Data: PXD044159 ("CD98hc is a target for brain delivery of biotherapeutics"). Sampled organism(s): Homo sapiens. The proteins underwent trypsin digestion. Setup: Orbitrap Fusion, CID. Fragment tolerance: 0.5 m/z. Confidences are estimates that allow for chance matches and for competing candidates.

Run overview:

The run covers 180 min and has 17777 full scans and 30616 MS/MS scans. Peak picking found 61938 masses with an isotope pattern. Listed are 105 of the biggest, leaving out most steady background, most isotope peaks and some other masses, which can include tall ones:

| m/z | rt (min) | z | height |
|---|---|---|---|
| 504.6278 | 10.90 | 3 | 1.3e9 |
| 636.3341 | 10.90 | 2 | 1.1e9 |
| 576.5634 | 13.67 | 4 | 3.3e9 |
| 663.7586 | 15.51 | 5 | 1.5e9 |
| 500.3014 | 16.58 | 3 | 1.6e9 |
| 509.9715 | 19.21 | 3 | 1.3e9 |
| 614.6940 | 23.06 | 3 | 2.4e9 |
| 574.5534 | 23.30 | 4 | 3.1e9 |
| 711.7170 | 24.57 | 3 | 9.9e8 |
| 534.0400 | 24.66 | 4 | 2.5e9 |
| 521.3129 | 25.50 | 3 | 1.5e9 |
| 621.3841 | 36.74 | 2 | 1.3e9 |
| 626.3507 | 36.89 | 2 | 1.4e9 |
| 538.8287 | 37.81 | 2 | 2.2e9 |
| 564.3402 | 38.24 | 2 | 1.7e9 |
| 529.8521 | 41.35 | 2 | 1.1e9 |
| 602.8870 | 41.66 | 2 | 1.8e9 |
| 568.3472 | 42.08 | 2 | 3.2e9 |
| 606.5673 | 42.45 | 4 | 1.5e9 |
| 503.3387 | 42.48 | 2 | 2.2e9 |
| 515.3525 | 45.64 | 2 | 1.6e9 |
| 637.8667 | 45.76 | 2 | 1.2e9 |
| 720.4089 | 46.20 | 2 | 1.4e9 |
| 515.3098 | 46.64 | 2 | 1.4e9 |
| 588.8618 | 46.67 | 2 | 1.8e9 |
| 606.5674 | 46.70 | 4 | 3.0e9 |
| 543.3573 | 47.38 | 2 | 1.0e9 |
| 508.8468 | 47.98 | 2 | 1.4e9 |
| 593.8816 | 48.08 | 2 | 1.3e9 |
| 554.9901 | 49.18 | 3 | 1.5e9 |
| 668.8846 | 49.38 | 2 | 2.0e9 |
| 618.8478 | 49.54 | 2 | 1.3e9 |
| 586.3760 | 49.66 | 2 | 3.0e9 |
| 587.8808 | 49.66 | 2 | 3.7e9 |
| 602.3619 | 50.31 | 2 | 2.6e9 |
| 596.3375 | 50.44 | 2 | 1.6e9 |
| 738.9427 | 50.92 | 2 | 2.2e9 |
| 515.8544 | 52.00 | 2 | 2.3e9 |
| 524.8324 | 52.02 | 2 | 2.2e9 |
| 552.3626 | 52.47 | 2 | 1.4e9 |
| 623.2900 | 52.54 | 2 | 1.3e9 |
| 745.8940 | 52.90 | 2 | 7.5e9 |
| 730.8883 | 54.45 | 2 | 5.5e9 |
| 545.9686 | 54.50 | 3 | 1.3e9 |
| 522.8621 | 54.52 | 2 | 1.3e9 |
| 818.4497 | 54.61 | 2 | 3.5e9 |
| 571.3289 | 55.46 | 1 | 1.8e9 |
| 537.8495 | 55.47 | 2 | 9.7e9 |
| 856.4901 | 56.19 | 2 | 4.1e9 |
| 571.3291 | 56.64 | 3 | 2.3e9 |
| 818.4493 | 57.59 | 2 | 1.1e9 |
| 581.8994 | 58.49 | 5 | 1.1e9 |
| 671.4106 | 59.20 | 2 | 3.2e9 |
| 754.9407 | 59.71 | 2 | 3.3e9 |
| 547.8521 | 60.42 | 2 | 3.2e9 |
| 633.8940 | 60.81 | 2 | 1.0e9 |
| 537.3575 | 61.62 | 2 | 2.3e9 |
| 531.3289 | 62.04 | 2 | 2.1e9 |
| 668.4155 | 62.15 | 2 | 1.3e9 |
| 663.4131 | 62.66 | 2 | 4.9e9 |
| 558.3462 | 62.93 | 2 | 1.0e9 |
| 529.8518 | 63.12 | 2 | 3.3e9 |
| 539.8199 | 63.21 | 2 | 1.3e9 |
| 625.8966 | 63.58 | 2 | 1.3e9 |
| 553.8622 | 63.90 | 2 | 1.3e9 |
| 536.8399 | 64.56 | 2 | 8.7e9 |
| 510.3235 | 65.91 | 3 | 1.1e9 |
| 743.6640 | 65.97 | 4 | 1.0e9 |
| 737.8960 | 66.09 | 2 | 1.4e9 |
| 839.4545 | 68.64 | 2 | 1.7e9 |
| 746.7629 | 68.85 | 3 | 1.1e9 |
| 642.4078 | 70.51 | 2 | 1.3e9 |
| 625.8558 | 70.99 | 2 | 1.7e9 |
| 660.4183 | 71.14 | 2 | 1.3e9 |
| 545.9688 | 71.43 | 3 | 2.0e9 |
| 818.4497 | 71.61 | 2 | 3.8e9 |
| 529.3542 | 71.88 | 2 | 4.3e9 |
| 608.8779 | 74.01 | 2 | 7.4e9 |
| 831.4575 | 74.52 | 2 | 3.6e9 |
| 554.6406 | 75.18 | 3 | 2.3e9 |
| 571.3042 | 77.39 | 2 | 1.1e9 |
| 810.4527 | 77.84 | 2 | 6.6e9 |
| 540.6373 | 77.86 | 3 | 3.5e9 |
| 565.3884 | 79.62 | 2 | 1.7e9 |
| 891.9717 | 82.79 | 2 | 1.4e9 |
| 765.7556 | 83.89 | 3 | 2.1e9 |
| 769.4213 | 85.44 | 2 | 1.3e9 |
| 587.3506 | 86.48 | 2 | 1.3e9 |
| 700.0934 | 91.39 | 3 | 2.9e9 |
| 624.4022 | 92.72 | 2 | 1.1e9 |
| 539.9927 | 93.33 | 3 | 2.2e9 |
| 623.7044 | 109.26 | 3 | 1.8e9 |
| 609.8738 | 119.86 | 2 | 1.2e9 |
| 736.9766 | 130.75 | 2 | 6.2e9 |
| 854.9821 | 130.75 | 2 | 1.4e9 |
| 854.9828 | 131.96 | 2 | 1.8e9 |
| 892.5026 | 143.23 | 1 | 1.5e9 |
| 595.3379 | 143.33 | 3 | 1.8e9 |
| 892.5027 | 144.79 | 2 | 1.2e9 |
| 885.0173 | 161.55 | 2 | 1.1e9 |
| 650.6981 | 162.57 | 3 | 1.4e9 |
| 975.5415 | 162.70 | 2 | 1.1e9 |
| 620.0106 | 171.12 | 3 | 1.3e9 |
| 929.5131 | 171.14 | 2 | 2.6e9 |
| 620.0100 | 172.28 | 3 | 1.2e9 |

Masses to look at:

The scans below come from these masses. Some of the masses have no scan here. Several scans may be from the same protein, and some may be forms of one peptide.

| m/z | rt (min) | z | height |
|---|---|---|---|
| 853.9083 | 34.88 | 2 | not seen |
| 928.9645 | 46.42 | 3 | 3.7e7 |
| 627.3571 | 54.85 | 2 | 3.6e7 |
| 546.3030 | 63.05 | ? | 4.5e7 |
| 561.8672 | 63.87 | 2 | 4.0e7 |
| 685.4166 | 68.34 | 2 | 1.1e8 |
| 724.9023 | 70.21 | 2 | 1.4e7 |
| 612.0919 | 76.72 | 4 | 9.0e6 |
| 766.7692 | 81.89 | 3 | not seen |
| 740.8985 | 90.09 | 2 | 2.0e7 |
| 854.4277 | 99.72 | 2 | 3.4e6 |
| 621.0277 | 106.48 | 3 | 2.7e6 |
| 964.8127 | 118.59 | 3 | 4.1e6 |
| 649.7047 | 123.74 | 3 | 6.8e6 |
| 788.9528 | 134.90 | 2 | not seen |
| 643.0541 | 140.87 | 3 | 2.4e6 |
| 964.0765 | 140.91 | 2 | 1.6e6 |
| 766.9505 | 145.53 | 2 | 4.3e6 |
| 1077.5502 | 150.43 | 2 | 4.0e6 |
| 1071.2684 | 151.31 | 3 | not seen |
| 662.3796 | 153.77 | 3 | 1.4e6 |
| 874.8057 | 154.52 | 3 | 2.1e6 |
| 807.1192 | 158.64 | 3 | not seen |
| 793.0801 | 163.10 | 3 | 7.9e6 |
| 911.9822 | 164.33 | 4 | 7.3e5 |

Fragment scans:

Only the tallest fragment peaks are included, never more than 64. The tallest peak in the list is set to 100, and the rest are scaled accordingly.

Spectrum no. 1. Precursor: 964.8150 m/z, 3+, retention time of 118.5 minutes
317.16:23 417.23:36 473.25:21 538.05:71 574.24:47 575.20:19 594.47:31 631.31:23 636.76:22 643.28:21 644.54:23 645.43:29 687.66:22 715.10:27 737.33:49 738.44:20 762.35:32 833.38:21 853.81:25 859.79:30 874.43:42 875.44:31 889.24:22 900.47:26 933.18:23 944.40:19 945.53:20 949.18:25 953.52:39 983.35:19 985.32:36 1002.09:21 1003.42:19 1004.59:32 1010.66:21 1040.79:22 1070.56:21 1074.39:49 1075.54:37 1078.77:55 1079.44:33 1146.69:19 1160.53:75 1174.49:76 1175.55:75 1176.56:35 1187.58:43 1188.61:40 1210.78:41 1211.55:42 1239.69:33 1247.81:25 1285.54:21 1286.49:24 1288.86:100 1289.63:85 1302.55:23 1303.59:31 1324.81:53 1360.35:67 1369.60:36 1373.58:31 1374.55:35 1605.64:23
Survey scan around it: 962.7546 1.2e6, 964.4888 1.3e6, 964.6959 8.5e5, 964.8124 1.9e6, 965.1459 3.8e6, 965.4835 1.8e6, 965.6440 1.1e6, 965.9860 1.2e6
Marked peaks:
y3+ +AAR: 317.16
y5+ +GV: 473.25
y6+ +T: 574.24
y7+ +Y: 737.33
y8+ +H: 874.43
y9+ +E: 1003.42
y11+ +GN: 1174.49
y12+ +Q: 1302.55
y13+ +A: 1373.58
y16++ +TC[Carbamidomethyl]A: 853.81
b5+: 631.31
b6+ +M: 762.35
b7+ +A: 833.38
b9+ +QL: 1074.39
b10+ +L: 1187.58
b15++: 859.79
b17++ +GN: 945.53
b19++ +EH: 1078.77
b20++ +Y: 1160.53
b21++ +T: 1210.78
b23++ +GV: 1288.86
y12-NH3+: 1285.54
b8-NH3+: 944.40
y13++ or y19+++: 687.66
y6+ M+1: 575.20
y7+ M+1: 738.44
y8+ M+1: 875.44
b9+ M+1: 1075.54
b10+ M+1: 1188.61
Sequence: [TMT6plex]-AVGSSMAQLLTC[Carbamidomethyl]AAQGNEHYTGVAAR
Confidence: 99%
Next best: nothing close
Source protein: Talin-2 (TLN2, Q9Y4G6)

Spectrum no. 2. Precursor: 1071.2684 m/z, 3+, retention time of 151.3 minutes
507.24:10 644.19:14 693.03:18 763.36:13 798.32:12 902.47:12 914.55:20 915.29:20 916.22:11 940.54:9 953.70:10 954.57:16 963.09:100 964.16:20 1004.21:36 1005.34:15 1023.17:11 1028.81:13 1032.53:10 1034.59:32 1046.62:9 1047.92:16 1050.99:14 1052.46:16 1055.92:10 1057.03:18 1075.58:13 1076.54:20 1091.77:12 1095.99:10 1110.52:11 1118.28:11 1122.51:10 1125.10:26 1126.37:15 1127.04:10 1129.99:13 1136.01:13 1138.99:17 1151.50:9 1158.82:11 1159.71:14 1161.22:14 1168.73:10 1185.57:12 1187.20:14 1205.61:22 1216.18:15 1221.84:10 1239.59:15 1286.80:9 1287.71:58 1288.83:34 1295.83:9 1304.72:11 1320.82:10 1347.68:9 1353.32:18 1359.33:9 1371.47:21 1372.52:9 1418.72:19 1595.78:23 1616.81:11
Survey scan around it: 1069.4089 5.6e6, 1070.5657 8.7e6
Marked peaks:
y2+ +MK[TMT6plex]: 507.24
y4+ +QQ: 763.36
y7+ +ISL: 1076.54
y8+ +E: 1205.61
y9+ +V: 1304.72
y10+ +N: 1418.72
y12+ +PT: 1616.81
y14++ +PN: 914.55
y15++ +P: 963.09
b7+: 1287.71
b8++ +P: 693.03
b10+ +PN: 1595.78
b10++: 798.32
b14++: 1004.21
b16++ +EI: 1125.10
b17++ +S: 1168.73
b20++ +LQQ: 1353.32
b17-H2O++: 1159.71
b18-H2O++: 1216.18
b7+ M+1: 1288.83
Sequence: [TMT6plex]-VK[TMT6plex]PVFEEPPNPTNVEISLQQMK[TMT6plex]
Confidence: 99%
Next best: nothing close
Source protein: Tropomodulin-2 (TMOD2, Q9NZR1)

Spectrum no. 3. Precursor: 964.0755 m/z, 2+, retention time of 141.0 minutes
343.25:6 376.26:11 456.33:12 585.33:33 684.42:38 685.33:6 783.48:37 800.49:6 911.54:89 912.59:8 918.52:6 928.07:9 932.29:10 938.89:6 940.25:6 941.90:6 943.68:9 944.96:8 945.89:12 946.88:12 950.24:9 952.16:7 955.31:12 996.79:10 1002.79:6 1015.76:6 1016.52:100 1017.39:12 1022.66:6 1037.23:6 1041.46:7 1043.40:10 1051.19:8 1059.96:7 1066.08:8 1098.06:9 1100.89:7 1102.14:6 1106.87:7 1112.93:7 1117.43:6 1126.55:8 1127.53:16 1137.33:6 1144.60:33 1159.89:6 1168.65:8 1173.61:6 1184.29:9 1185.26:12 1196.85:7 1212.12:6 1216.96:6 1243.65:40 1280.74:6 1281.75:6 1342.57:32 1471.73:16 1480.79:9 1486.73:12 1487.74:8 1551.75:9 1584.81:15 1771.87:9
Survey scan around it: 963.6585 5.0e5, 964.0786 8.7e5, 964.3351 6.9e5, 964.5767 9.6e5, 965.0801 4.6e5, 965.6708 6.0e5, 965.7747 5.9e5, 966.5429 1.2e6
Marked peaks:
y1+ +K[TMT6plex]: 376.26
y7+: 1016.52
y8+ +Q: 1144.60
y9+ +V: 1243.65
y10+ +V: 1342.57
y11+ +E: 1471.73
y12+ +L: 1584.81
b1+ +[TMT6plex]-L: 343.25
b2+ +L: 456.33
b3+ +E: 585.33
b4+ +V: 684.42
b5+ +V: 783.48
b6+ +Q: 911.54
b8+ +PC[Carbamidomethyl]: 1168.65
b9+ +L: 1281.75
b11+ +QA: 1480.79
b12+ +A: 1551.75
y8-H2O+: 1126.55
y8-NH3+: 1127.53
prec-H2O++: 955.31
b4+ M+1: 685.33
b6+ M+1: 912.59
y7+ M+1: 1017.39
Sequence: [TMT6plex]-LLEVVQPC[Carbamidomethyl]LQAAK[TMT6plex]
Confidence: 99%
Next best: nothing close
Source protein: E3 ubiquitin-protein ligase HUWE1 (HUWE1, Q7Z6Z7)

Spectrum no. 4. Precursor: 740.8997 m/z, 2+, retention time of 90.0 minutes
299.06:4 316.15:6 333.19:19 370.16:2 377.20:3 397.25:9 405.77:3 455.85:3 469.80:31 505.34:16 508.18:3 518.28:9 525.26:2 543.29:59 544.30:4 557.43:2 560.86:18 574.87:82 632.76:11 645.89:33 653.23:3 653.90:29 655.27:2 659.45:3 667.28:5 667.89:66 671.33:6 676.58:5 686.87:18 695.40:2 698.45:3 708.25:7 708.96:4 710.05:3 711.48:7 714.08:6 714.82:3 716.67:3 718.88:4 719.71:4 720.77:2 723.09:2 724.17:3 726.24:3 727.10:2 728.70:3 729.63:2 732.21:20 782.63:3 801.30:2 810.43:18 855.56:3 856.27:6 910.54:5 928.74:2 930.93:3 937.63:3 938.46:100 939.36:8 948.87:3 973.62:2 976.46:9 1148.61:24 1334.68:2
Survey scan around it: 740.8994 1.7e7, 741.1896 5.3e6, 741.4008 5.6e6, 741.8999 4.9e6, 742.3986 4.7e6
Marked peaks:
y2+ +WQ: 333.19
y4+ +PI: 543.29
y5+ +Q: 671.33
y8+ +PHA: 976.46
b1+ +[TMT6plex]-F: 377.20
b2+ +Q: 505.34
b5+ +PHA: 810.43
b6+ +Q: 938.46
b6++: 469.80
b7++ +P: 518.28
b8+ +I: 1148.61
b8++: 574.87
b9+ +W: 1334.68
b9++: 667.89
y2-NH3+: 316.15
y4-H2O+: 525.26
a4+: 711.48
a6+: 910.54
prec-H2O++: 732.21
y4+ M+1: 544.30
b6+ M+1: 939.36
Sequence: [TMT6plex]-FQPHAQPIWQ
Confidence: 99%
Next best: nothing close
Source protein: Papilin (PAPLN, O95428)

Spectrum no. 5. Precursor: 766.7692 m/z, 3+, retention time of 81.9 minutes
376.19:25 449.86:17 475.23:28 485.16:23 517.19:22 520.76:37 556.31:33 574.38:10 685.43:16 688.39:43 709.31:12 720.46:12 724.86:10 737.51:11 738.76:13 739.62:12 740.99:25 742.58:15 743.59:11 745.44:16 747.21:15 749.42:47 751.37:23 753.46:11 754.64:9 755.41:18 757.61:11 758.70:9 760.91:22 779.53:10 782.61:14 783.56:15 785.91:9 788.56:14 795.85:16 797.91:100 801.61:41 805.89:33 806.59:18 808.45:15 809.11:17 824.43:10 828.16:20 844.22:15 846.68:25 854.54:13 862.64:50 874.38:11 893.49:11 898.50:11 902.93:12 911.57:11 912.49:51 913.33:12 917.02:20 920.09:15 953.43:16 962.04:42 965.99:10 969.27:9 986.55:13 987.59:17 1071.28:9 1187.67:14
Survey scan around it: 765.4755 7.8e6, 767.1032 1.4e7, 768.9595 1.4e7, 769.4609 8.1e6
Marked peaks:
y1+ +K[TMT6plex]: 376.19
y2+ +V: 475.23
y3+ +V: 574.38
y4+ +N: 688.39
y5+ +I: 801.61
y7+ +GQ: 986.55
y9+ +SN: 1187.67
y15++: 874.38
b6+: 898.50
b6++: 449.86
b7++ +A: 485.16
b8++ +A: 520.76
b12++: 685.43
b13++ +Q: 749.42
b14++ +I: 805.89
b15++ +N: 862.64
b16++ +V: 912.49
b17++ +V: 962.04
b9++ or y3-H2O+: 556.31
Sequence: [TMT6plex]-GYTPLHAAASNGQINVVK[TMT6plex]
Confidence: 99%
Next best: nothing close
Source protein: Serine/threonine-protein phosphatase 6 regulatory ankyrin repeat subunit B (ANKRD44, Q8N8A2)

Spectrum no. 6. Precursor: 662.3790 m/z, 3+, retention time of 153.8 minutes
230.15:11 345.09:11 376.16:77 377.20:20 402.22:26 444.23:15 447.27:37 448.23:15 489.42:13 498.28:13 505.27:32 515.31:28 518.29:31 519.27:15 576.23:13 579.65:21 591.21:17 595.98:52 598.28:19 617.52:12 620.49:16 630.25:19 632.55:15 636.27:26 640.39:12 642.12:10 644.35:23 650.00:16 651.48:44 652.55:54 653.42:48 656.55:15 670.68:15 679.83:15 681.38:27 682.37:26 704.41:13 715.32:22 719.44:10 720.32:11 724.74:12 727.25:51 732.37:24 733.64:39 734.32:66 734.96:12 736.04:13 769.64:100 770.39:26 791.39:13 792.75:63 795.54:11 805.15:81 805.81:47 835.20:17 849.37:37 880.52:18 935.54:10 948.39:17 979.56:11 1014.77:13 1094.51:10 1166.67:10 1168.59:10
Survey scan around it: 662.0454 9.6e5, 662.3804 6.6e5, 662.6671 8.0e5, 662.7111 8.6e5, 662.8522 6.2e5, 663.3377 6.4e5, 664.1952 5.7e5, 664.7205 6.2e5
Marked peaks:
y1+ +K[TMT6plex]: 376.16
y2+ +A: 447.27
y3+ +A: 518.29
y4+ +Y: 681.38
b2+ +[TMT6plex]-TL: 444.23
b3+ +A: 515.31
b4+ +E: 644.35
b9++: 595.98
b10++ +L: 652.55
b11++ +Y: 734.32
b12++ +A: 769.64
b13++ +A: 805.15
y1+ M+1: 377.20
y2+ M+1: 448.23
Sequence: [TMT6plex]-TLAESALQM[Oxidation]LYAAK[TMT6plex] as its M+1 isotope
Confidence: 99%
Next best: nothing close
Source protein: Talin-2 (TLN2, Q9Y4G6)

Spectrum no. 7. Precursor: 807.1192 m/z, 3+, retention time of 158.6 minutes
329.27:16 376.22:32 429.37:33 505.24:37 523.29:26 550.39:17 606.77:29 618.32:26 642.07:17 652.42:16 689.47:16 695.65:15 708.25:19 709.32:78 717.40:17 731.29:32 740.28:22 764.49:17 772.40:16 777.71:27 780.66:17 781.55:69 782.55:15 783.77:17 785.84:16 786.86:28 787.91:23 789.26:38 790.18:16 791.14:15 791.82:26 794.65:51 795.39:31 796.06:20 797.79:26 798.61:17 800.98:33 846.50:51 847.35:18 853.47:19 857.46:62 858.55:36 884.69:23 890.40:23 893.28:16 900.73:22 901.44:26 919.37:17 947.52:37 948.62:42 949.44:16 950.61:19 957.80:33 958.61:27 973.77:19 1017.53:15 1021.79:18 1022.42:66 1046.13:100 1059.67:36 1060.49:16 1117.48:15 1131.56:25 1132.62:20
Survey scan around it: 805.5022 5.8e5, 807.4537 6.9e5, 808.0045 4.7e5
Marked peaks:
y1+ +K[TMT6plex]: 376.22
y2+ +F: 523.29
y3+ +E: 652.42
y4+ +G: 709.32
y5+ +H: 846.50
y6+ +T: 947.52
y16++: 1046.13
b1+ +[TMT6plex]-V: 329.27
b6+: 853.47
b14++: 884.69
b16++ +EF: 1022.42
y2-H2O+: 505.24
b8-H2O++: 550.39
y5+ M+1: 847.35
Sequence: [TMT6plex]-VPSINLYTIELTHGEFK[TMT6plex]
Confidence: 90%
Next best: nothing close
Source protein: Phospholipase D1 (PLD1, Q13393)

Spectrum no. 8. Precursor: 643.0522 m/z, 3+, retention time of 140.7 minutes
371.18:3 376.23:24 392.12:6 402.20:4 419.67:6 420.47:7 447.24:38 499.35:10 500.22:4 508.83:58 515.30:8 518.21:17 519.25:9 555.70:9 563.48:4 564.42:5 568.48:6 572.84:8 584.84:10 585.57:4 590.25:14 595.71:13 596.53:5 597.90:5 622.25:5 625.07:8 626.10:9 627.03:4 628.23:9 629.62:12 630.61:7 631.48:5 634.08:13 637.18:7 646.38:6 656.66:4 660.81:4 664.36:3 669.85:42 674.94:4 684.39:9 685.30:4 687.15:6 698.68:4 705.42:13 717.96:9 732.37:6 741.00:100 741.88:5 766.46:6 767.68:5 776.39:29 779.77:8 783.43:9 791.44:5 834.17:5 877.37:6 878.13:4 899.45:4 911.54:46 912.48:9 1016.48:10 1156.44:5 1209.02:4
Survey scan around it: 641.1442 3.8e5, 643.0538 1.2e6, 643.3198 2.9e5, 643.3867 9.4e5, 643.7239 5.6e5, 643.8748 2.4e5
The same neutral mass as scan 3, in a different charge state and at about the same time. Shared peaks include scan 3's b4+, b5+, b6+, y1+ and y7+.
Marked peaks:
y1+ +K[TMT6plex]: 376.23
y2+ +A: 447.24
y3+ +A: 518.21
y4+ +Q: 646.38
y7+ +PC[Carbamidomethyl]L: 1016.48
y7++: 508.83
y8++ +Q: 572.84
y9++ +V: 622.25
b4+: 684.39
b5+ +V: 783.43
b6+ +Q: 911.54
b8++ +PC[Carbamidomethyl]: 584.84
b10++ +LQ: 705.42
b11++ +A: 741.00
b12++ +A: 776.39
b4+ M+1: 685.30
b6+ M+1: 912.48
Sequence: [TMT6plex]-LLEVVQPC[Carbamidomethyl]LQAAK[TMT6plex]
Confidence: 99%
Next best: nothing close
Source protein: E3 ubiquitin-protein ligase HUWE1 (HUWE1, Q7Z6Z7)

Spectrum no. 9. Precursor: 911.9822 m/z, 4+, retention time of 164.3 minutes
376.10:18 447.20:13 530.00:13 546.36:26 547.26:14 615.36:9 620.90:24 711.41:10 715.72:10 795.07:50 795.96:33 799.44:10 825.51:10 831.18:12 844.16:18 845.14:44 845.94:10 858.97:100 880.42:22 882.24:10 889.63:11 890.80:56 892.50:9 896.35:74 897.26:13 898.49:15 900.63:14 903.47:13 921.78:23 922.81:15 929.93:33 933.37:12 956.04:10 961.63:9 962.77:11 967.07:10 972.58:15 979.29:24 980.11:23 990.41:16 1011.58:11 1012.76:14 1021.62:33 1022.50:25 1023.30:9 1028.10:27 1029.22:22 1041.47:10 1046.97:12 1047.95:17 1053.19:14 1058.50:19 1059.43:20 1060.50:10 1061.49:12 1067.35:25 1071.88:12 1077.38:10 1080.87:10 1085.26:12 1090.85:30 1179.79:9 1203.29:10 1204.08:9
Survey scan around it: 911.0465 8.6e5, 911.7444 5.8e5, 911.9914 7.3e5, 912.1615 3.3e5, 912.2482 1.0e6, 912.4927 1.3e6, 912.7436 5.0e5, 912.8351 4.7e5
Marked peaks:
y1+ +K[TMT6plex]: 376.10
y2+ +A: 447.20
y3+ +V: 546.36
y17++: 921.78
y20++ +LVD: 1085.26
b4+: 615.36
y8-NH3+: 972.58
b5-NH3+: 711.41
Sequence: [TMT6plex]-AN[Deamidated]QAIQM[Oxidation]AC[Carbamidomethyl]QNLVDPGSSPSQVLSAATIVAK[TMT6plex]
Confidence: 25%
Next best: [TMT6plex]-ANQ[Deamidated]AIQM[Oxidation]AC[Carbamidomethyl]QNLVDPGSSPSQVLSAATIVAK[TMT6plex] (5%); [TMT6plex]-ANQAIQMAC[Carbamidomethyl]QNLVDP[Oxidation]GSSPSQVLSAATIVAK[TMT6plex] as its M+1 isotope (5%)
Source protein: Talin-2 (TLN2, Q9Y4G6), if the peptide is right

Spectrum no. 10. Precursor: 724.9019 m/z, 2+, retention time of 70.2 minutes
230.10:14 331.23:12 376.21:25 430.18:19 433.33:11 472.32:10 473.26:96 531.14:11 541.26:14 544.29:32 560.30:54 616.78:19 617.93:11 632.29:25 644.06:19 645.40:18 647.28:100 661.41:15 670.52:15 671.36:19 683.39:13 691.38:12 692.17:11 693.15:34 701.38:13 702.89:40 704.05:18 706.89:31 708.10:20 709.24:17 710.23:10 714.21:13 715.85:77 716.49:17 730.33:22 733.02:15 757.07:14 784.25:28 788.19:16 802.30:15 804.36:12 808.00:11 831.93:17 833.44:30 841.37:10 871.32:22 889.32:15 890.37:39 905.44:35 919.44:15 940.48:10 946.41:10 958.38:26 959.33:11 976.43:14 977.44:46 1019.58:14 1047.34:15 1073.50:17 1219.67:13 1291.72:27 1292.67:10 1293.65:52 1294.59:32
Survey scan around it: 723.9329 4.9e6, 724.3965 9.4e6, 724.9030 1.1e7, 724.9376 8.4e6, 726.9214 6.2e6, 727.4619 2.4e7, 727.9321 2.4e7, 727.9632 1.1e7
Marked peaks:
y1+ +K[TMT6plex]: 376.21
y2+ +P: 473.26
y3+ +S: 560.30
y4+ +S: 647.28
y5+ +W: 833.44
y6+ +G: 890.37
y7+ +S: 977.44
b5+: 472.32
b8+ +SGW: 802.30
b9+ +S: 889.32
b10+ +S: 976.43
b11+ +P: 1073.50
b6-H2O+: 541.26
b8-H2O+: 784.25
b9-H2O+: 871.32
b10-H2O+: 958.38
a4+: 331.23
prec-H2O++: 715.85
b10-H2O+ M+1: 959.33
Sequence: LTGSLSGWSSPK[TMT6plex]
Confidence: 99%
Next best: nothing close
Source protein: Aconitate hydratase, mitochondrial (ACO2, Q99798)

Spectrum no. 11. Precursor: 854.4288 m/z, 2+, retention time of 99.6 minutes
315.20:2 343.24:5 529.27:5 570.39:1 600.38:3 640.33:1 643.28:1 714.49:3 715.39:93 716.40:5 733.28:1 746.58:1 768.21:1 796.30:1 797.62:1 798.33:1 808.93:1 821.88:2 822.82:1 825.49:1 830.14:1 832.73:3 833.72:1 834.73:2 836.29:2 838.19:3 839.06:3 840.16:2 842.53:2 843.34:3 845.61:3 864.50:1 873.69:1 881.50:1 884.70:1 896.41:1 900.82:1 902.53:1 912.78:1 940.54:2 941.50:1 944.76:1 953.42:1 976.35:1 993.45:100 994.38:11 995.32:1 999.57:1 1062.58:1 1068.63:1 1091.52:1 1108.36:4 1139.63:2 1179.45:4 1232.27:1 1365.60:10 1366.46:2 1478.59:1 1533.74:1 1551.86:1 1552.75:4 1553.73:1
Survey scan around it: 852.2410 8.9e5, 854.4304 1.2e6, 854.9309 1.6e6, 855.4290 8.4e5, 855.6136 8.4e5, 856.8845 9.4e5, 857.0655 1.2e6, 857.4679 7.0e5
Marked peaks:
y9+: 993.45
y10+ +D: 1108.36
y11+ +A: 1179.45
y12+ +W: 1365.60
b1+ +[TMT6plex]-L: 343.24
b2+ +W: 529.27
b3+ +A: 600.38
b4+ +D: 715.39
b7+ +PGA: 940.54
b9+ +QA: 1139.63
prec-H2O++: 845.61
b4+ M+1: 716.40
b7+ M+1: 941.50
y9+ M+1: 994.38
y12+ M+1: 1366.46
Sequence: [TMT6plex]-LWADPGAQAC[Carbamidomethyl]FSR
Confidence: 99%
Next best: nothing close
Source protein: Guanine nucleotide-binding protein G(z) subunit alpha (GNAZ, P19086)

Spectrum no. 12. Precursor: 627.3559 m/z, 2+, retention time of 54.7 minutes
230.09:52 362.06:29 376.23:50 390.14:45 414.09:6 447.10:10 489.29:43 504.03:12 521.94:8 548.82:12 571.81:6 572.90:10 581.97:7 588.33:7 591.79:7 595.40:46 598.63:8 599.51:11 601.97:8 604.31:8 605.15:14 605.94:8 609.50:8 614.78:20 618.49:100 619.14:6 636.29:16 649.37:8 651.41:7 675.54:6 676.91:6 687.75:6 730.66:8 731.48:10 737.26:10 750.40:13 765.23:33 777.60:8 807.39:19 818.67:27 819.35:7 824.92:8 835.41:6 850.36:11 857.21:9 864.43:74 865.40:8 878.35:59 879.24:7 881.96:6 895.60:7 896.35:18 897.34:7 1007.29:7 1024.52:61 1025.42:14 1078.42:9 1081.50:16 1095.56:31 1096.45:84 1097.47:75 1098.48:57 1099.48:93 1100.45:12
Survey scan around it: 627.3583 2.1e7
Marked peaks:
y1+ +K[TMT6plex]: 376.23
y2+ +L: 489.29
y3+ +F: 636.29
y4+ +N: 750.40
y5+ +G: 807.39
y6+ +G: 864.43
b1+ +[TMT6plex]-C[Carbamidomethyl]: 390.14
b2+ +G: 447.10
b3+ +G: 504.03
b5+ +NF: 765.23
b6+ +L: 878.35
a1+: 362.06
a5+: 737.26
a6+: 850.36
prec-H2O++: 618.49
y6+ M+1: 865.40
b6+ M+1: 879.24
Sequence: [TMT6plex]-C[Carbamidomethyl]GGNFLK[TMT6plex]
Confidence: 99%
Next best: nothing close
Source protein: Carboxypeptidase Z (CPZ, Q66K79)

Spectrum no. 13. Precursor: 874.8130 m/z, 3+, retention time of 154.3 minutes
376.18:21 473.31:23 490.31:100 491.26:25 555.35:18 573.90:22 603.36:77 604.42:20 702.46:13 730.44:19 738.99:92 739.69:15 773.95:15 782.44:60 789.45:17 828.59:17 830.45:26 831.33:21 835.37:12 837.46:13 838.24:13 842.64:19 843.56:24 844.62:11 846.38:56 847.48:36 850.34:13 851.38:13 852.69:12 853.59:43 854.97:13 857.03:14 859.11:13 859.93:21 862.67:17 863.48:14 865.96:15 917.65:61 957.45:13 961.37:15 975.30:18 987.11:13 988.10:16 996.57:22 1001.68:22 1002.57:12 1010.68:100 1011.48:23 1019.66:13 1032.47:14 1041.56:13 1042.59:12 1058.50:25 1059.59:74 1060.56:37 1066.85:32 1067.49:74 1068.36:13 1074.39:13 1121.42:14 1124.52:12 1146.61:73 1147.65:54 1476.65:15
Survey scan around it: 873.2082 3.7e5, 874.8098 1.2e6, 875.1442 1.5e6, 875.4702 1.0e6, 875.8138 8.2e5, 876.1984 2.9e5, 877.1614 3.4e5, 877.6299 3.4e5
Marked peaks:
y1+ +K[TMT6plex]: 376.18
y2+ +N: 490.31
y3+ +I: 603.36
y4+ +W: 789.45
y7+ +M[Oxidation]QG: 1121.42
y10+ +PEE: 1476.65
y10++: 738.99
y11++ +S: 782.44
y14++ +QTQ: 961.37
b3+ +[TMT6plex]-VLL: 555.35
b4+ +F: 702.46
b5+ +Q: 830.45
b7+ +TQ: 1059.59
b8+ +S: 1146.61
b14++: 917.65
b15++ +W: 1010.68
b16++ +I: 1067.49
b17++ +N: 1124.52
y6-NH3+: 957.45
y12-H2O++: 837.46
b7-H2O+: 1041.56
b15-H2O++: 1001.68
y5+ or y12++: 846.38
y2+ M+1: 491.26
y3+ M+1: 604.42
b7+ M+1: 1060.56
Sequence: [TMT6plex]-VLLFQTQSPEEM[Oxidation]QGWINK[TMT6plex]
Confidence: 90%
Next best: nothing close
Source protein: PH and SEC7 domain-containing protein 3 (PSD3, Q9NYI0)

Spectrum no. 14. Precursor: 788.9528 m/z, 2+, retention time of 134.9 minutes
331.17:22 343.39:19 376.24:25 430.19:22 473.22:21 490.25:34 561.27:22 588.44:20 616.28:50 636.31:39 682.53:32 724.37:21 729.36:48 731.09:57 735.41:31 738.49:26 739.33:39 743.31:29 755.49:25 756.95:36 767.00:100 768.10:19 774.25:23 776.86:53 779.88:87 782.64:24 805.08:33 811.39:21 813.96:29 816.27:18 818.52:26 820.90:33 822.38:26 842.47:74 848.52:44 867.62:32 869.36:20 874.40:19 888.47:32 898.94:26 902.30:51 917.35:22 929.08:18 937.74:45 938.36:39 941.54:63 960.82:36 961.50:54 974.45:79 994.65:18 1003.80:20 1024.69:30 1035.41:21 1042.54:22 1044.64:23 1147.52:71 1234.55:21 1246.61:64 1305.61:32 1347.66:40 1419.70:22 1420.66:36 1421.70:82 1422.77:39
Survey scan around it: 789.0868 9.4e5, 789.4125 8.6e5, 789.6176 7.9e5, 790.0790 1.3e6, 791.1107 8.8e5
Marked peaks:
y5+: 636.31
y6+ +V: 735.41
y7+ +L: 848.52
y8+ +L: 961.50
y10+ +GE: 1147.52
y11+ +V: 1246.61
b1+ +[TMT6plex]-T: 331.17
b2+ +V: 430.19
b4+ +GE: 616.28
b5+ +L: 729.36
b6+ +L: 842.47
b7+ +V: 941.54
b8+ +T: 1042.54
prec-H2O++: 779.88
Sequence: [TMT6plex]-TVGELLVTIC[Carbamidomethyl]SR
Confidence: 99%
Next best: nothing close
Source protein: Talin-2 (TLN2, Q9Y4G6)

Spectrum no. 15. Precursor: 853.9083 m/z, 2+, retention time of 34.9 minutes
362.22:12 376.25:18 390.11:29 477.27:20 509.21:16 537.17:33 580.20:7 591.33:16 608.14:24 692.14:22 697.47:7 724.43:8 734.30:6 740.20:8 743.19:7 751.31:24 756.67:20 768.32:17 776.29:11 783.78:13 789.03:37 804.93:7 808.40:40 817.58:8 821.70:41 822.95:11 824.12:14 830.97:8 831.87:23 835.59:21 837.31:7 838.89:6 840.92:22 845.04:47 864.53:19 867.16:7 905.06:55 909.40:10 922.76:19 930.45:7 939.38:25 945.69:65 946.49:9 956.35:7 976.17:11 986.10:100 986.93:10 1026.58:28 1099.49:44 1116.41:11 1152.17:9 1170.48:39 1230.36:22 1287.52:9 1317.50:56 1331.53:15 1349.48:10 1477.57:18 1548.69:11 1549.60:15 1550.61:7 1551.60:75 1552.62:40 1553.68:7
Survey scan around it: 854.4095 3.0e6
Marked peaks:
y1+ +K[TMT6plex]: 376.25
y2+ +T: 477.27
y3+ +N: 591.33
y4+ +C[Carbamidomethyl]: 751.31
y6+ +ST: 939.38
y7+ +C[Carbamidomethyl]: 1099.49
y8+ +A: 1170.48
y9+ +F: 1317.50
b1+ +[TMT6plex]-C[Carbamidomethyl]: 390.11
b2+ +F: 537.17
b3+ +A: 608.14
b4+ +C[Carbamidomethyl]: 768.32
b6+ +ST: 956.35
b7+ +C[Carbamidomethyl]: 1116.41
b8+ +N: 1230.36
b9+ +T: 1331.53
y4-NH3+: 734.30
b5-H2O+: 837.31
a1+: 362.22
a2+: 509.21
a3+: 580.20
a4+: 740.20
prec-H2O++: 845.04
Sequence: [TMT6plex]-C[Carbamidomethyl]FAC[Carbamidomethyl]STC[Carbamidomethyl]NTK[TMT6plex]
Confidence: 99%
Next best: nothing close
Source protein: LIM and senescent cell antigen-like-containing domain protein 1 (LIMS1, P48059)

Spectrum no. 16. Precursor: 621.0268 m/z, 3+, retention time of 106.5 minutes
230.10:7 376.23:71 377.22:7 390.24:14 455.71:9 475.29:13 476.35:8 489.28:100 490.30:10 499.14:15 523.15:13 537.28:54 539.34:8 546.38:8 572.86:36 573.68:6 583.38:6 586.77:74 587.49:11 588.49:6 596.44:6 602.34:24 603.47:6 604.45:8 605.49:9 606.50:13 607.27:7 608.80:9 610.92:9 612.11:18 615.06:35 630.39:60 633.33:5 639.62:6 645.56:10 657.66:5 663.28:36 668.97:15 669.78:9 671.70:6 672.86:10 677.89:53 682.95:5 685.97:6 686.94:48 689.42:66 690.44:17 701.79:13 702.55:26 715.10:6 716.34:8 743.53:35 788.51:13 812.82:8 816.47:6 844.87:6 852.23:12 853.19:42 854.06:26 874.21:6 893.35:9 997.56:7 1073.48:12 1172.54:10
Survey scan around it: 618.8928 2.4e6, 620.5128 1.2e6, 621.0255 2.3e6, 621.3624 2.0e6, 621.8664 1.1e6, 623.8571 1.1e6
Marked peaks:
y1+ +K[TMT6plex]: 376.23
y2+ +L: 489.28
y3+ +I: 602.34
y4+ +S: 689.42
y5+ +V: 788.51
y8++ +EMY: 606.50
b4++: 390.24
b5++ +M: 455.71
b6+ +Y: 1073.48
b6++: 537.28
b7+ +V: 1172.54
b7++: 586.77
b8++ +S: 630.39
b9++ +I: 686.94
b10++ +L: 743.53
b3-NH3+: 633.33
b5-NH3+: 893.35
b9-H2O++: 677.89
prec-H2O+++: 615.06
y1+ M+1: 377.22
y2+ M+1: 490.30
y3+ M+1: 603.47
y4+ M+1: 690.44
Sequence: [TMT6plex]-TRYEMYVSILK[TMT6plex]
Confidence: 99%
Next best: nothing close
Source protein: PH and SEC7 domain-containing protein 3 (PSD3, Q9NYI0)

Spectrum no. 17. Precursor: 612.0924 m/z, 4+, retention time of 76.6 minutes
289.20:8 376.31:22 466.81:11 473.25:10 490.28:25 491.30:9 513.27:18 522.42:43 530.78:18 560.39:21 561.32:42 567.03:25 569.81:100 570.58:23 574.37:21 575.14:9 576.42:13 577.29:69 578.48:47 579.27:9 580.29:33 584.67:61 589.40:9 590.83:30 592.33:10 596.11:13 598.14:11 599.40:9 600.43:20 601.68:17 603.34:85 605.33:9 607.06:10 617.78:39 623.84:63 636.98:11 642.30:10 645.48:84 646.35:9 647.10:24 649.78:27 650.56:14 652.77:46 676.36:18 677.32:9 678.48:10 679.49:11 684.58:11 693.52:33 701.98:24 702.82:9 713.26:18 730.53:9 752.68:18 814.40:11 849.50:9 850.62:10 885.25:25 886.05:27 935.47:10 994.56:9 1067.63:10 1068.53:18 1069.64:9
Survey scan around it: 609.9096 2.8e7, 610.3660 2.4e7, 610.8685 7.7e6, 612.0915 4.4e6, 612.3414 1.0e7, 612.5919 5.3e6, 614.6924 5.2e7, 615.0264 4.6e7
Marked peaks:
y1+ +K[TMT6plex]: 376.31
y2+ +N: 490.28
y3+ +S: 577.29
y4+ +V: 676.36
y11++: 645.48
y12++ +I: 701.98
y13++ +T: 752.68
b5+: 642.30
b6+ +A: 713.26
b12++: 649.78
b13++ +S: 693.52
y2-NH3+: 473.25
b10-H2O++: 569.81
b7+ or b15++: 814.40
y2+ M+1: 491.30
y4+ M+1: 677.32
Sequence: [TMT6plex]-QAAAAATQTIAASQNAAVSNK[TMT6plex]
Confidence: 99%
Next best: nothing close
Source protein: Talin-2 (TLN2, Q9Y4G6)

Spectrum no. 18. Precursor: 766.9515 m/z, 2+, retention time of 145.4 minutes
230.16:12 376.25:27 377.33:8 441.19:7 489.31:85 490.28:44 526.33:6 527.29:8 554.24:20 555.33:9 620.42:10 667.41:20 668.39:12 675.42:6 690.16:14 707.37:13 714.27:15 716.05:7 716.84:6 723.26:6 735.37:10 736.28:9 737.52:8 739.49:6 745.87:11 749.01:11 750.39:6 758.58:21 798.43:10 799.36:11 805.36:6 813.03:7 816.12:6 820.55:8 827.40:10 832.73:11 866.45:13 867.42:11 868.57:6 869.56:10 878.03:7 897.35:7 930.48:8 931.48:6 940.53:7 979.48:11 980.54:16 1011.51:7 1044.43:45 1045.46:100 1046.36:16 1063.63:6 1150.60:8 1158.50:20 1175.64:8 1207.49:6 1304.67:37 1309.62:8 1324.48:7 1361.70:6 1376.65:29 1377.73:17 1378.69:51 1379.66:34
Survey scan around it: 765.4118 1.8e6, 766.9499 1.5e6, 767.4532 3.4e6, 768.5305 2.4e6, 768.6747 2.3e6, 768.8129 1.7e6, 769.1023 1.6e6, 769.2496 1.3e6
Marked peaks:
y1+ +K[TMT6plex]: 376.25
y2+ +L: 489.31
y4+ +MD: 735.37
y5+ +M: 866.45
y6+ +L: 979.48
b3+ +[TMT6plex]-PGG: 441.19
b4+ +I: 554.24
b5+ +L: 667.41
b6+ +M: 798.43
b8+ +MD: 1044.43
a4+: 526.33
y1+ M+1: 377.33
b4+ M+1: 555.33
Sequence: [TMT6plex]-PGGILMMDLK[TMT6plex]
Confidence: 99%
Next best: nothing close
Source protein: Serum paraoxonase/arylesterase 2 (PON2, Q15165)

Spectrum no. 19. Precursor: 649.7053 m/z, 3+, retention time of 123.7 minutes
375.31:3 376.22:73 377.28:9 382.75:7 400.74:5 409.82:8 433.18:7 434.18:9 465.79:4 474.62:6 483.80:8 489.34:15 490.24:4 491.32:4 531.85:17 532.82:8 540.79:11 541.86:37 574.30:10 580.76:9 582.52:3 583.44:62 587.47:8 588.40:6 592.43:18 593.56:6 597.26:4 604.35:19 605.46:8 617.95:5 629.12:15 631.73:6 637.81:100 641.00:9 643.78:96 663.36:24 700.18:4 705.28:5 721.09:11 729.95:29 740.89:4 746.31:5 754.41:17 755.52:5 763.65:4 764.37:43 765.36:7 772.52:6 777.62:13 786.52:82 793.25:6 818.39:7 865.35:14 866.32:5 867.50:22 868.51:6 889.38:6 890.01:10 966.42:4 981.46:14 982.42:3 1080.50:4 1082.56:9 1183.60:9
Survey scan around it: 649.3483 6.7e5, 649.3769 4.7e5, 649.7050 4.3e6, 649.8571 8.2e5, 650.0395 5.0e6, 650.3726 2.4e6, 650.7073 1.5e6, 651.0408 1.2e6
Marked peaks:
y1+ +K[TMT6plex]: 376.22
y2+ +L: 489.34
y4+ +QF: 764.37
y4++: 382.75
y5+ +T: 865.35
y5++: 433.18
y6++ +T: 483.80
b6+: 981.46
b6++: 491.32
b7+ +T: 1082.56
b7++: 541.86
b8+ +T: 1183.60
b8++: 592.43
b10++ +QF: 729.95
b11++ +L: 786.52
b8-H2O++: 583.44
b11-H2O++: 777.62
y9-NH3++ or y9-H2O++: 663.36
b10-H2O++ or y10++: 721.09
prec-H2O+++: 643.78
y1+ M+1: 377.28
y2+ M+1: 490.24
y4+ M+1: 765.36
y5+ M+1: 866.32
b6+ M+1: 982.42
Sequence: [TMT6plex]-EFVTQFTTQFLK[TMT6plex]
Confidence: 95%
Next best: nothing close
Source protein: PRAME family member 20 (PRAMEF20, Q5VT98)

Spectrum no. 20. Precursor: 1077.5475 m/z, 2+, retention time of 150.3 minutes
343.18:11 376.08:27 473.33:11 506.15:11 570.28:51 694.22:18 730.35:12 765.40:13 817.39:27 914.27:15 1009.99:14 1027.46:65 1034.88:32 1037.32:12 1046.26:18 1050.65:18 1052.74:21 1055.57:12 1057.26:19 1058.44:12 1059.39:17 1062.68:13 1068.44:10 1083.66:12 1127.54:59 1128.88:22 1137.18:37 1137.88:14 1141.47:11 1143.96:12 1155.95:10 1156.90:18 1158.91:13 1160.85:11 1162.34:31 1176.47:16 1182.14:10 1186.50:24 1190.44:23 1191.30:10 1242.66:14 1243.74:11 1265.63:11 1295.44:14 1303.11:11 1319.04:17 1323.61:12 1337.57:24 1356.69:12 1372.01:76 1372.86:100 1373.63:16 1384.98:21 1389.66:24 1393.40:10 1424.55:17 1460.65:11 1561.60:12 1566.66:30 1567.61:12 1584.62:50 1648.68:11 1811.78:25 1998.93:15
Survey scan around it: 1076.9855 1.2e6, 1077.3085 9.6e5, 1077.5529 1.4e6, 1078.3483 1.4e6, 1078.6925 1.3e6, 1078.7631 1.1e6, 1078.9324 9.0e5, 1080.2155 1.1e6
Marked peaks:
y1+ +K[TMT6plex]: 376.08
y2+ +P: 473.33
y3+ +P: 570.28
y4+ +C[Carbamidomethyl]: 730.35
y5+ +S: 817.39
y7+ +YF: 1127.54
y8+ +D: 1242.66
y9+ +F: 1389.66
y10+ +A: 1460.65
y11+ +T: 1561.60
y12+ +S: 1648.68
y13+ +Y: 1811.78
b1+ +[TMT6plex]-I: 343.18
b2+ +Y: 506.15
b4+ +ST: 694.22
b5+ +A: 765.40
b7+ +FD: 1027.46
b8+ +Y: 1190.44
b9+ +F: 1337.57
b10+ +S: 1424.55
b11+ +C[Carbamidomethyl]: 1584.62
b11-H2O+: 1566.66
prec-H2O++: 1068.44
b8+ M+1: 1191.30
y8+ M+1: 1243.74
b11-H2O+ M+1: 1567.61
Sequence: [TMT6plex]-IYSTAFDYFSC[Carbamidomethyl]PPK[TMT6plex]
Confidence: 99%
Next best: nothing close
Source protein: Phosphatidylinositol 4-kinase alpha (PI4KA, P42356) (or a close relative)

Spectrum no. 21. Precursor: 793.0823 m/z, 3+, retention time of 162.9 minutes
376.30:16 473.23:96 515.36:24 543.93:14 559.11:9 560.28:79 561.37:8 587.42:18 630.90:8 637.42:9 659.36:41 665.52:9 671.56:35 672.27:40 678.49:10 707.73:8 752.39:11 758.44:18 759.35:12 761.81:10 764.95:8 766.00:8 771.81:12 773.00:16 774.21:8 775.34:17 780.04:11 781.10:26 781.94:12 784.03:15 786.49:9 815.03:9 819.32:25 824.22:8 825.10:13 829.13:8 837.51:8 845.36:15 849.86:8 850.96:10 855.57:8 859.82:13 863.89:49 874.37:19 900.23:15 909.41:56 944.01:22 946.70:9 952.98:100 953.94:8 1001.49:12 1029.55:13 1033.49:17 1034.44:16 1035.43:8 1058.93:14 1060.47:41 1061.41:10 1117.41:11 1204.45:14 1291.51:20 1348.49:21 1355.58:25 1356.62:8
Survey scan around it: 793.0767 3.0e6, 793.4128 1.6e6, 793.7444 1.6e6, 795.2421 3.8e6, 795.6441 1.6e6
Marked peaks:
y1+ +K[TMT6plex]: 376.30
y2+ +P: 473.23
y3+ +S: 560.28
y4+ +V: 659.36
y5+ +C[Carbamidomethyl]: 819.32
y7+ +PL: 1029.55
y7++: 515.36
y8++ +G: 543.93
y9++ +S: 587.42
y10++ +S: 630.90
y12++ +WG: 752.39
b6+: 874.37
b7+ +W: 1060.47
b8+ +G: 1117.41
b9+ +S: 1204.45
b10+ +S: 1291.51
b11+ +G: 1348.49
b13++ +PL: 780.04
b14++ +C[Carbamidomethyl]: 859.82
b15++ +V: 909.41
b16++ +S: 952.98
b17++ +P: 1001.49
b10-H2O++: 637.42
b14-H2O++: 850.96
b16-H2O++: 944.01
y3+ M+1: 561.37
b7+ M+1: 1061.41
Sequence: [TMT6plex]-APDVFDWGSSGPLC[Carbamidomethyl]VSPK[TMT6plex]
Confidence: 99%
Next best: nothing close
Source protein: Complement component C1q receptor (CD93, Q9NPY3)

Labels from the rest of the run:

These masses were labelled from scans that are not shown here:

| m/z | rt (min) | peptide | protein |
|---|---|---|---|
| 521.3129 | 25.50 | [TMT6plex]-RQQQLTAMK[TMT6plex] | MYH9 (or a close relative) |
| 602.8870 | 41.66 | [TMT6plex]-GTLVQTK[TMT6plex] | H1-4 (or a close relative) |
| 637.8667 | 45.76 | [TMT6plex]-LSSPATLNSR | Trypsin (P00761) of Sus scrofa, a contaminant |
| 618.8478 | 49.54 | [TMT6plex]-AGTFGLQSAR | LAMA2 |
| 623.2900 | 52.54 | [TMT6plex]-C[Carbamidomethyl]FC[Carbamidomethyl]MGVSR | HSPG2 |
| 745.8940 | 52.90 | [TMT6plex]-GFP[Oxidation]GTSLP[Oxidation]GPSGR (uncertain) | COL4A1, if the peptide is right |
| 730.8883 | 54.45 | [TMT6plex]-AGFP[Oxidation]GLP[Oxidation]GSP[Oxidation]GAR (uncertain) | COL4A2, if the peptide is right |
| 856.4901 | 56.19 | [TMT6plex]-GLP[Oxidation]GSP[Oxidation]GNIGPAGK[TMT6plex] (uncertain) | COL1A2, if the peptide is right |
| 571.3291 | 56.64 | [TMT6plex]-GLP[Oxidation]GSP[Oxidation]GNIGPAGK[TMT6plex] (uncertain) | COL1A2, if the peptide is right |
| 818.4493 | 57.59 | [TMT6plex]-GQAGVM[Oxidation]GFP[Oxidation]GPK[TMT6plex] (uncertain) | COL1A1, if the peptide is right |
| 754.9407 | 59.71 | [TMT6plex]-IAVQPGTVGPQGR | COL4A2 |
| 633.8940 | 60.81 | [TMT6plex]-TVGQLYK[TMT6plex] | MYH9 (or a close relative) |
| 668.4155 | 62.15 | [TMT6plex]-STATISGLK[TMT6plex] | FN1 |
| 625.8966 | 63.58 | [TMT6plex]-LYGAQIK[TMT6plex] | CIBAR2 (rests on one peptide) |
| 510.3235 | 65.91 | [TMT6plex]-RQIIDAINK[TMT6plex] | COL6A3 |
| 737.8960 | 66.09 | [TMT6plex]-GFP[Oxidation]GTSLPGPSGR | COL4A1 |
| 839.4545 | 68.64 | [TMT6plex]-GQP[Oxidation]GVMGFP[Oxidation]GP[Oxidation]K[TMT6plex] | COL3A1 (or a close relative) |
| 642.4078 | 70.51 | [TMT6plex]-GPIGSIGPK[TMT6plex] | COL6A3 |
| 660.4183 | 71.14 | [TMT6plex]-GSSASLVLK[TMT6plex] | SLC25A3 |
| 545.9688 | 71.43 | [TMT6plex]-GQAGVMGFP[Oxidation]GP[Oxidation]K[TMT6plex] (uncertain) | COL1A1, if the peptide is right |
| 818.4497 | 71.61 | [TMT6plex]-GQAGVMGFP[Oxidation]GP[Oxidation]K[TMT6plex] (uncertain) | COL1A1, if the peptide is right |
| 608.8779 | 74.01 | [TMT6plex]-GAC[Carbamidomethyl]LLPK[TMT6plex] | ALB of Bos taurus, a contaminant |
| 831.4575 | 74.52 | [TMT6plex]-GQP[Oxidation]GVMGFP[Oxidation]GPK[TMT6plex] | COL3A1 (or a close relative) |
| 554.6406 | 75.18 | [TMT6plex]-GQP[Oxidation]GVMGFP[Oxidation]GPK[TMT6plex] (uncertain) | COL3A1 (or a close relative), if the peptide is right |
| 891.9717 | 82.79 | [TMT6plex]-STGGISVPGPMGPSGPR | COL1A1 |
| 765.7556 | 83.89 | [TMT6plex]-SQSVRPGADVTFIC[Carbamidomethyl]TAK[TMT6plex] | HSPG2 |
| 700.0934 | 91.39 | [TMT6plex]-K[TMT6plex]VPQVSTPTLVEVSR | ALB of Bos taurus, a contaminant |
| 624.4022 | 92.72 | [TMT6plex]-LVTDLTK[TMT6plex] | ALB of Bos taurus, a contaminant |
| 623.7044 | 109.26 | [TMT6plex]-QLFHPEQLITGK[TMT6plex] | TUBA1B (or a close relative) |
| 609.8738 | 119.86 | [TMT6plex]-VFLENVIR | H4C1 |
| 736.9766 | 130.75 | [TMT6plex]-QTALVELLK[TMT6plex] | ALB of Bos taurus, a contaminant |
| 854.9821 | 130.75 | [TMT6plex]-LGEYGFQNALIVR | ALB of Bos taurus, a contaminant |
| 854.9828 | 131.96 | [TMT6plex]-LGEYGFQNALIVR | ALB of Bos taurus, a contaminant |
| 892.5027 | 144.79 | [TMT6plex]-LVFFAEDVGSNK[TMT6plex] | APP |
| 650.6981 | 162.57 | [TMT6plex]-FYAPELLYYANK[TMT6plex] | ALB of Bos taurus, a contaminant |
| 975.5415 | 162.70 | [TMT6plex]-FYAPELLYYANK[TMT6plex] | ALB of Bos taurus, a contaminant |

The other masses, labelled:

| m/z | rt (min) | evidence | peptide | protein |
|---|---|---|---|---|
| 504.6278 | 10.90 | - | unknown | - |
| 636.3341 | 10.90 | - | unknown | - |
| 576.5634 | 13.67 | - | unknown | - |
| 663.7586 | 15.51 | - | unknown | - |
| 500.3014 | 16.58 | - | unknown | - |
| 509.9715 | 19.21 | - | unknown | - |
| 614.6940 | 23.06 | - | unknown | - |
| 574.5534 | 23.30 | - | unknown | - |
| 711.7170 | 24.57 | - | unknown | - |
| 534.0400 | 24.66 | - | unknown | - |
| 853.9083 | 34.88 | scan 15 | [TMT6plex]-C[Carbamidomethyl]FAC[Carbamidomethyl]STC[Carbamidomethyl]NTK[TMT6plex] | LIMS1 |
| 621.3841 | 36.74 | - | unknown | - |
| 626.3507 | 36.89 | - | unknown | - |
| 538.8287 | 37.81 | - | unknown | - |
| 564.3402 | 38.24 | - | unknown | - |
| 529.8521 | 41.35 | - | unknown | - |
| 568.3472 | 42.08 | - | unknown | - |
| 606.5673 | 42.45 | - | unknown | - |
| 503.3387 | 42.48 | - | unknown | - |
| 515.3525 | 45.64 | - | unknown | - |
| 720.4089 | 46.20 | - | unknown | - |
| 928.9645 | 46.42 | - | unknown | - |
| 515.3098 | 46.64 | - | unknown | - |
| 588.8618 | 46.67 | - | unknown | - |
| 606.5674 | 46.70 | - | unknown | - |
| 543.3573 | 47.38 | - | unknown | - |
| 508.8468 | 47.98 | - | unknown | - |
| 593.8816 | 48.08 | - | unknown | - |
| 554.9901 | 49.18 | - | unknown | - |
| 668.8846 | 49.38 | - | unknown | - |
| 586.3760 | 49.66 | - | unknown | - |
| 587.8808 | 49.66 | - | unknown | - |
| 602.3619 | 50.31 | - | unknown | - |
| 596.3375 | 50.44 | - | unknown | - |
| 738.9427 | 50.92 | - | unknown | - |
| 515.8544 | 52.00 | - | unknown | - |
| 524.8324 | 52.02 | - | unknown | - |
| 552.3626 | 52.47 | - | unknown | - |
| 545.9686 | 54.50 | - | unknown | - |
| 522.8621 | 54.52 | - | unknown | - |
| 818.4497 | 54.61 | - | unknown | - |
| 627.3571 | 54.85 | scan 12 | [TMT6plex]-C[Carbamidomethyl]GGNFLK[TMT6plex] | CPZ |
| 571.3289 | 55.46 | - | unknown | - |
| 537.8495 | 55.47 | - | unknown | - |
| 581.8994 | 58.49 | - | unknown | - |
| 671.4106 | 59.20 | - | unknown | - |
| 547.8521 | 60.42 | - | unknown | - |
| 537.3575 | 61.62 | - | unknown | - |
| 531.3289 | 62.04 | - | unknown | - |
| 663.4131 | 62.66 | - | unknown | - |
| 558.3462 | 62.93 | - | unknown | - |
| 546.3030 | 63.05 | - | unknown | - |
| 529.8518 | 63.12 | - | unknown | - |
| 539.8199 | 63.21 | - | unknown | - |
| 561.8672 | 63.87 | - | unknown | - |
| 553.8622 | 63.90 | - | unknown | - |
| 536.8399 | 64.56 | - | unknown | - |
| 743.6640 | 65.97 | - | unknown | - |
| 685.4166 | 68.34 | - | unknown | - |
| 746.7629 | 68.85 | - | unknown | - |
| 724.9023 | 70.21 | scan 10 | LTGSLSGWSSPK[TMT6plex] | ACO2 |
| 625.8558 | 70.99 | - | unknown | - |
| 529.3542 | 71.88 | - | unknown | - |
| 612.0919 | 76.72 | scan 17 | [TMT6plex]-QAAAAATQTIAASQNAAVSNK[TMT6plex] | TLN2 |
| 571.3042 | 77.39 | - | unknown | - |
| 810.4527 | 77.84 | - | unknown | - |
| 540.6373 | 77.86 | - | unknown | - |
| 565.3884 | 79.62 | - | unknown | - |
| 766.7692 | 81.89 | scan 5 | [TMT6plex]-GYTPLHAAASNGQINVVK[TMT6plex] | ANKRD44 |
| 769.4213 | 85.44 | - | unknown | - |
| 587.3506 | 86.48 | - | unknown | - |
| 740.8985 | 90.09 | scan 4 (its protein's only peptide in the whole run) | [TMT6plex]-FQPHAQPIWQ | PAPLN (rests on one peptide) |
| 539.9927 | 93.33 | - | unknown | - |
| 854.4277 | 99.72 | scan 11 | [TMT6plex]-LWADPGAQAC[Carbamidomethyl]FSR | GNAZ |
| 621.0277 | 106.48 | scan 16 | [TMT6plex]-TRYEMYVSILK[TMT6plex] | PSD3 |
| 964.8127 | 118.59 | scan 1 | [TMT6plex]-AVGSSMAQLLTC[Carbamidomethyl]AAQGNEHYTGVAAR | TLN2 |
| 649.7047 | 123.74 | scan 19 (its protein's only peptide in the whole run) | [TMT6plex]-EFVTQFTTQFLK[TMT6plex] | PRAMEF20 (rests on one peptide) |
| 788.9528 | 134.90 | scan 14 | [TMT6plex]-TVGELLVTIC[Carbamidomethyl]SR | TLN2 |
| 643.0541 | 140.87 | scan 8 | [TMT6plex]-LLEVVQPC[Carbamidomethyl]LQAAK[TMT6plex] | HUWE1 |
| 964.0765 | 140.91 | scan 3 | [TMT6plex]-LLEVVQPC[Carbamidomethyl]LQAAK[TMT6plex] | HUWE1 |
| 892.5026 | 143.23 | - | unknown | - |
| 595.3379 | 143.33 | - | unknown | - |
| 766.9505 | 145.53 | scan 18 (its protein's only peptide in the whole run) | [TMT6plex]-PGGILMMDLK[TMT6plex] | PON2 (rests on one peptide) |
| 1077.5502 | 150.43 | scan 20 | [TMT6plex]-IYSTAFDYFSC[Carbamidomethyl]PPK[TMT6plex] | PI4KA (or a close relative) |
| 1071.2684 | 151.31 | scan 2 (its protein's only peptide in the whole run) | [TMT6plex]-VK[TMT6plex]PVFEEPPNPTNVEISLQQMK[TMT6plex] | TMOD2 (rests on one peptide) |
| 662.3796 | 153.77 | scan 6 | [TMT6plex]-TLAESALQM[Oxidation]LYAAK[TMT6plex] as its M+1 isotope | TLN2 |
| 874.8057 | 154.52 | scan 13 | [TMT6plex]-VLLFQTQSPEEM[Oxidation]QGWINK[TMT6plex] | PSD3 |
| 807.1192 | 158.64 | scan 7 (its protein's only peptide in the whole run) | [TMT6plex]-VPSINLYTIELTHGEFK[TMT6plex] | PLD1 (rests on one peptide) |
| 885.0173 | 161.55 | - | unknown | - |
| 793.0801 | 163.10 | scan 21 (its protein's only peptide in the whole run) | [TMT6plex]-APDVFDWGSSGPLC[Carbamidomethyl]VSPK[TMT6plex] | CD93 (rests on one peptide) |
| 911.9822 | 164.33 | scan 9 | [TMT6plex]-AN[Deamidated]QAIQM[Oxidation]AC[Carbamidomethyl]QNLVDPGSSPSQVLSAATIVAK[TMT6plex] (only a guess) | TLN2, if the peptide is right |
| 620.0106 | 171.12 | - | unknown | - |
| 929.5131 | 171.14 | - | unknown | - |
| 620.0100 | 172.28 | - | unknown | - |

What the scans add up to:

- Scans 1, 6, 14 and 17: 4 peptides of Talin-2 (TLN2, Q9Y4G6). These scans cover residues 109-120, 926-946, 1099-1124 and 1769-1782 of its 2542 residues. Scan 9 may belong here too.
- Scans 13 and 16: 2 peptides of PH and SEC7 domain-containing protein 3 (PSD3, Q9NYI0). These scans cover residues 875-892 and 979-989 of its 1048 residues.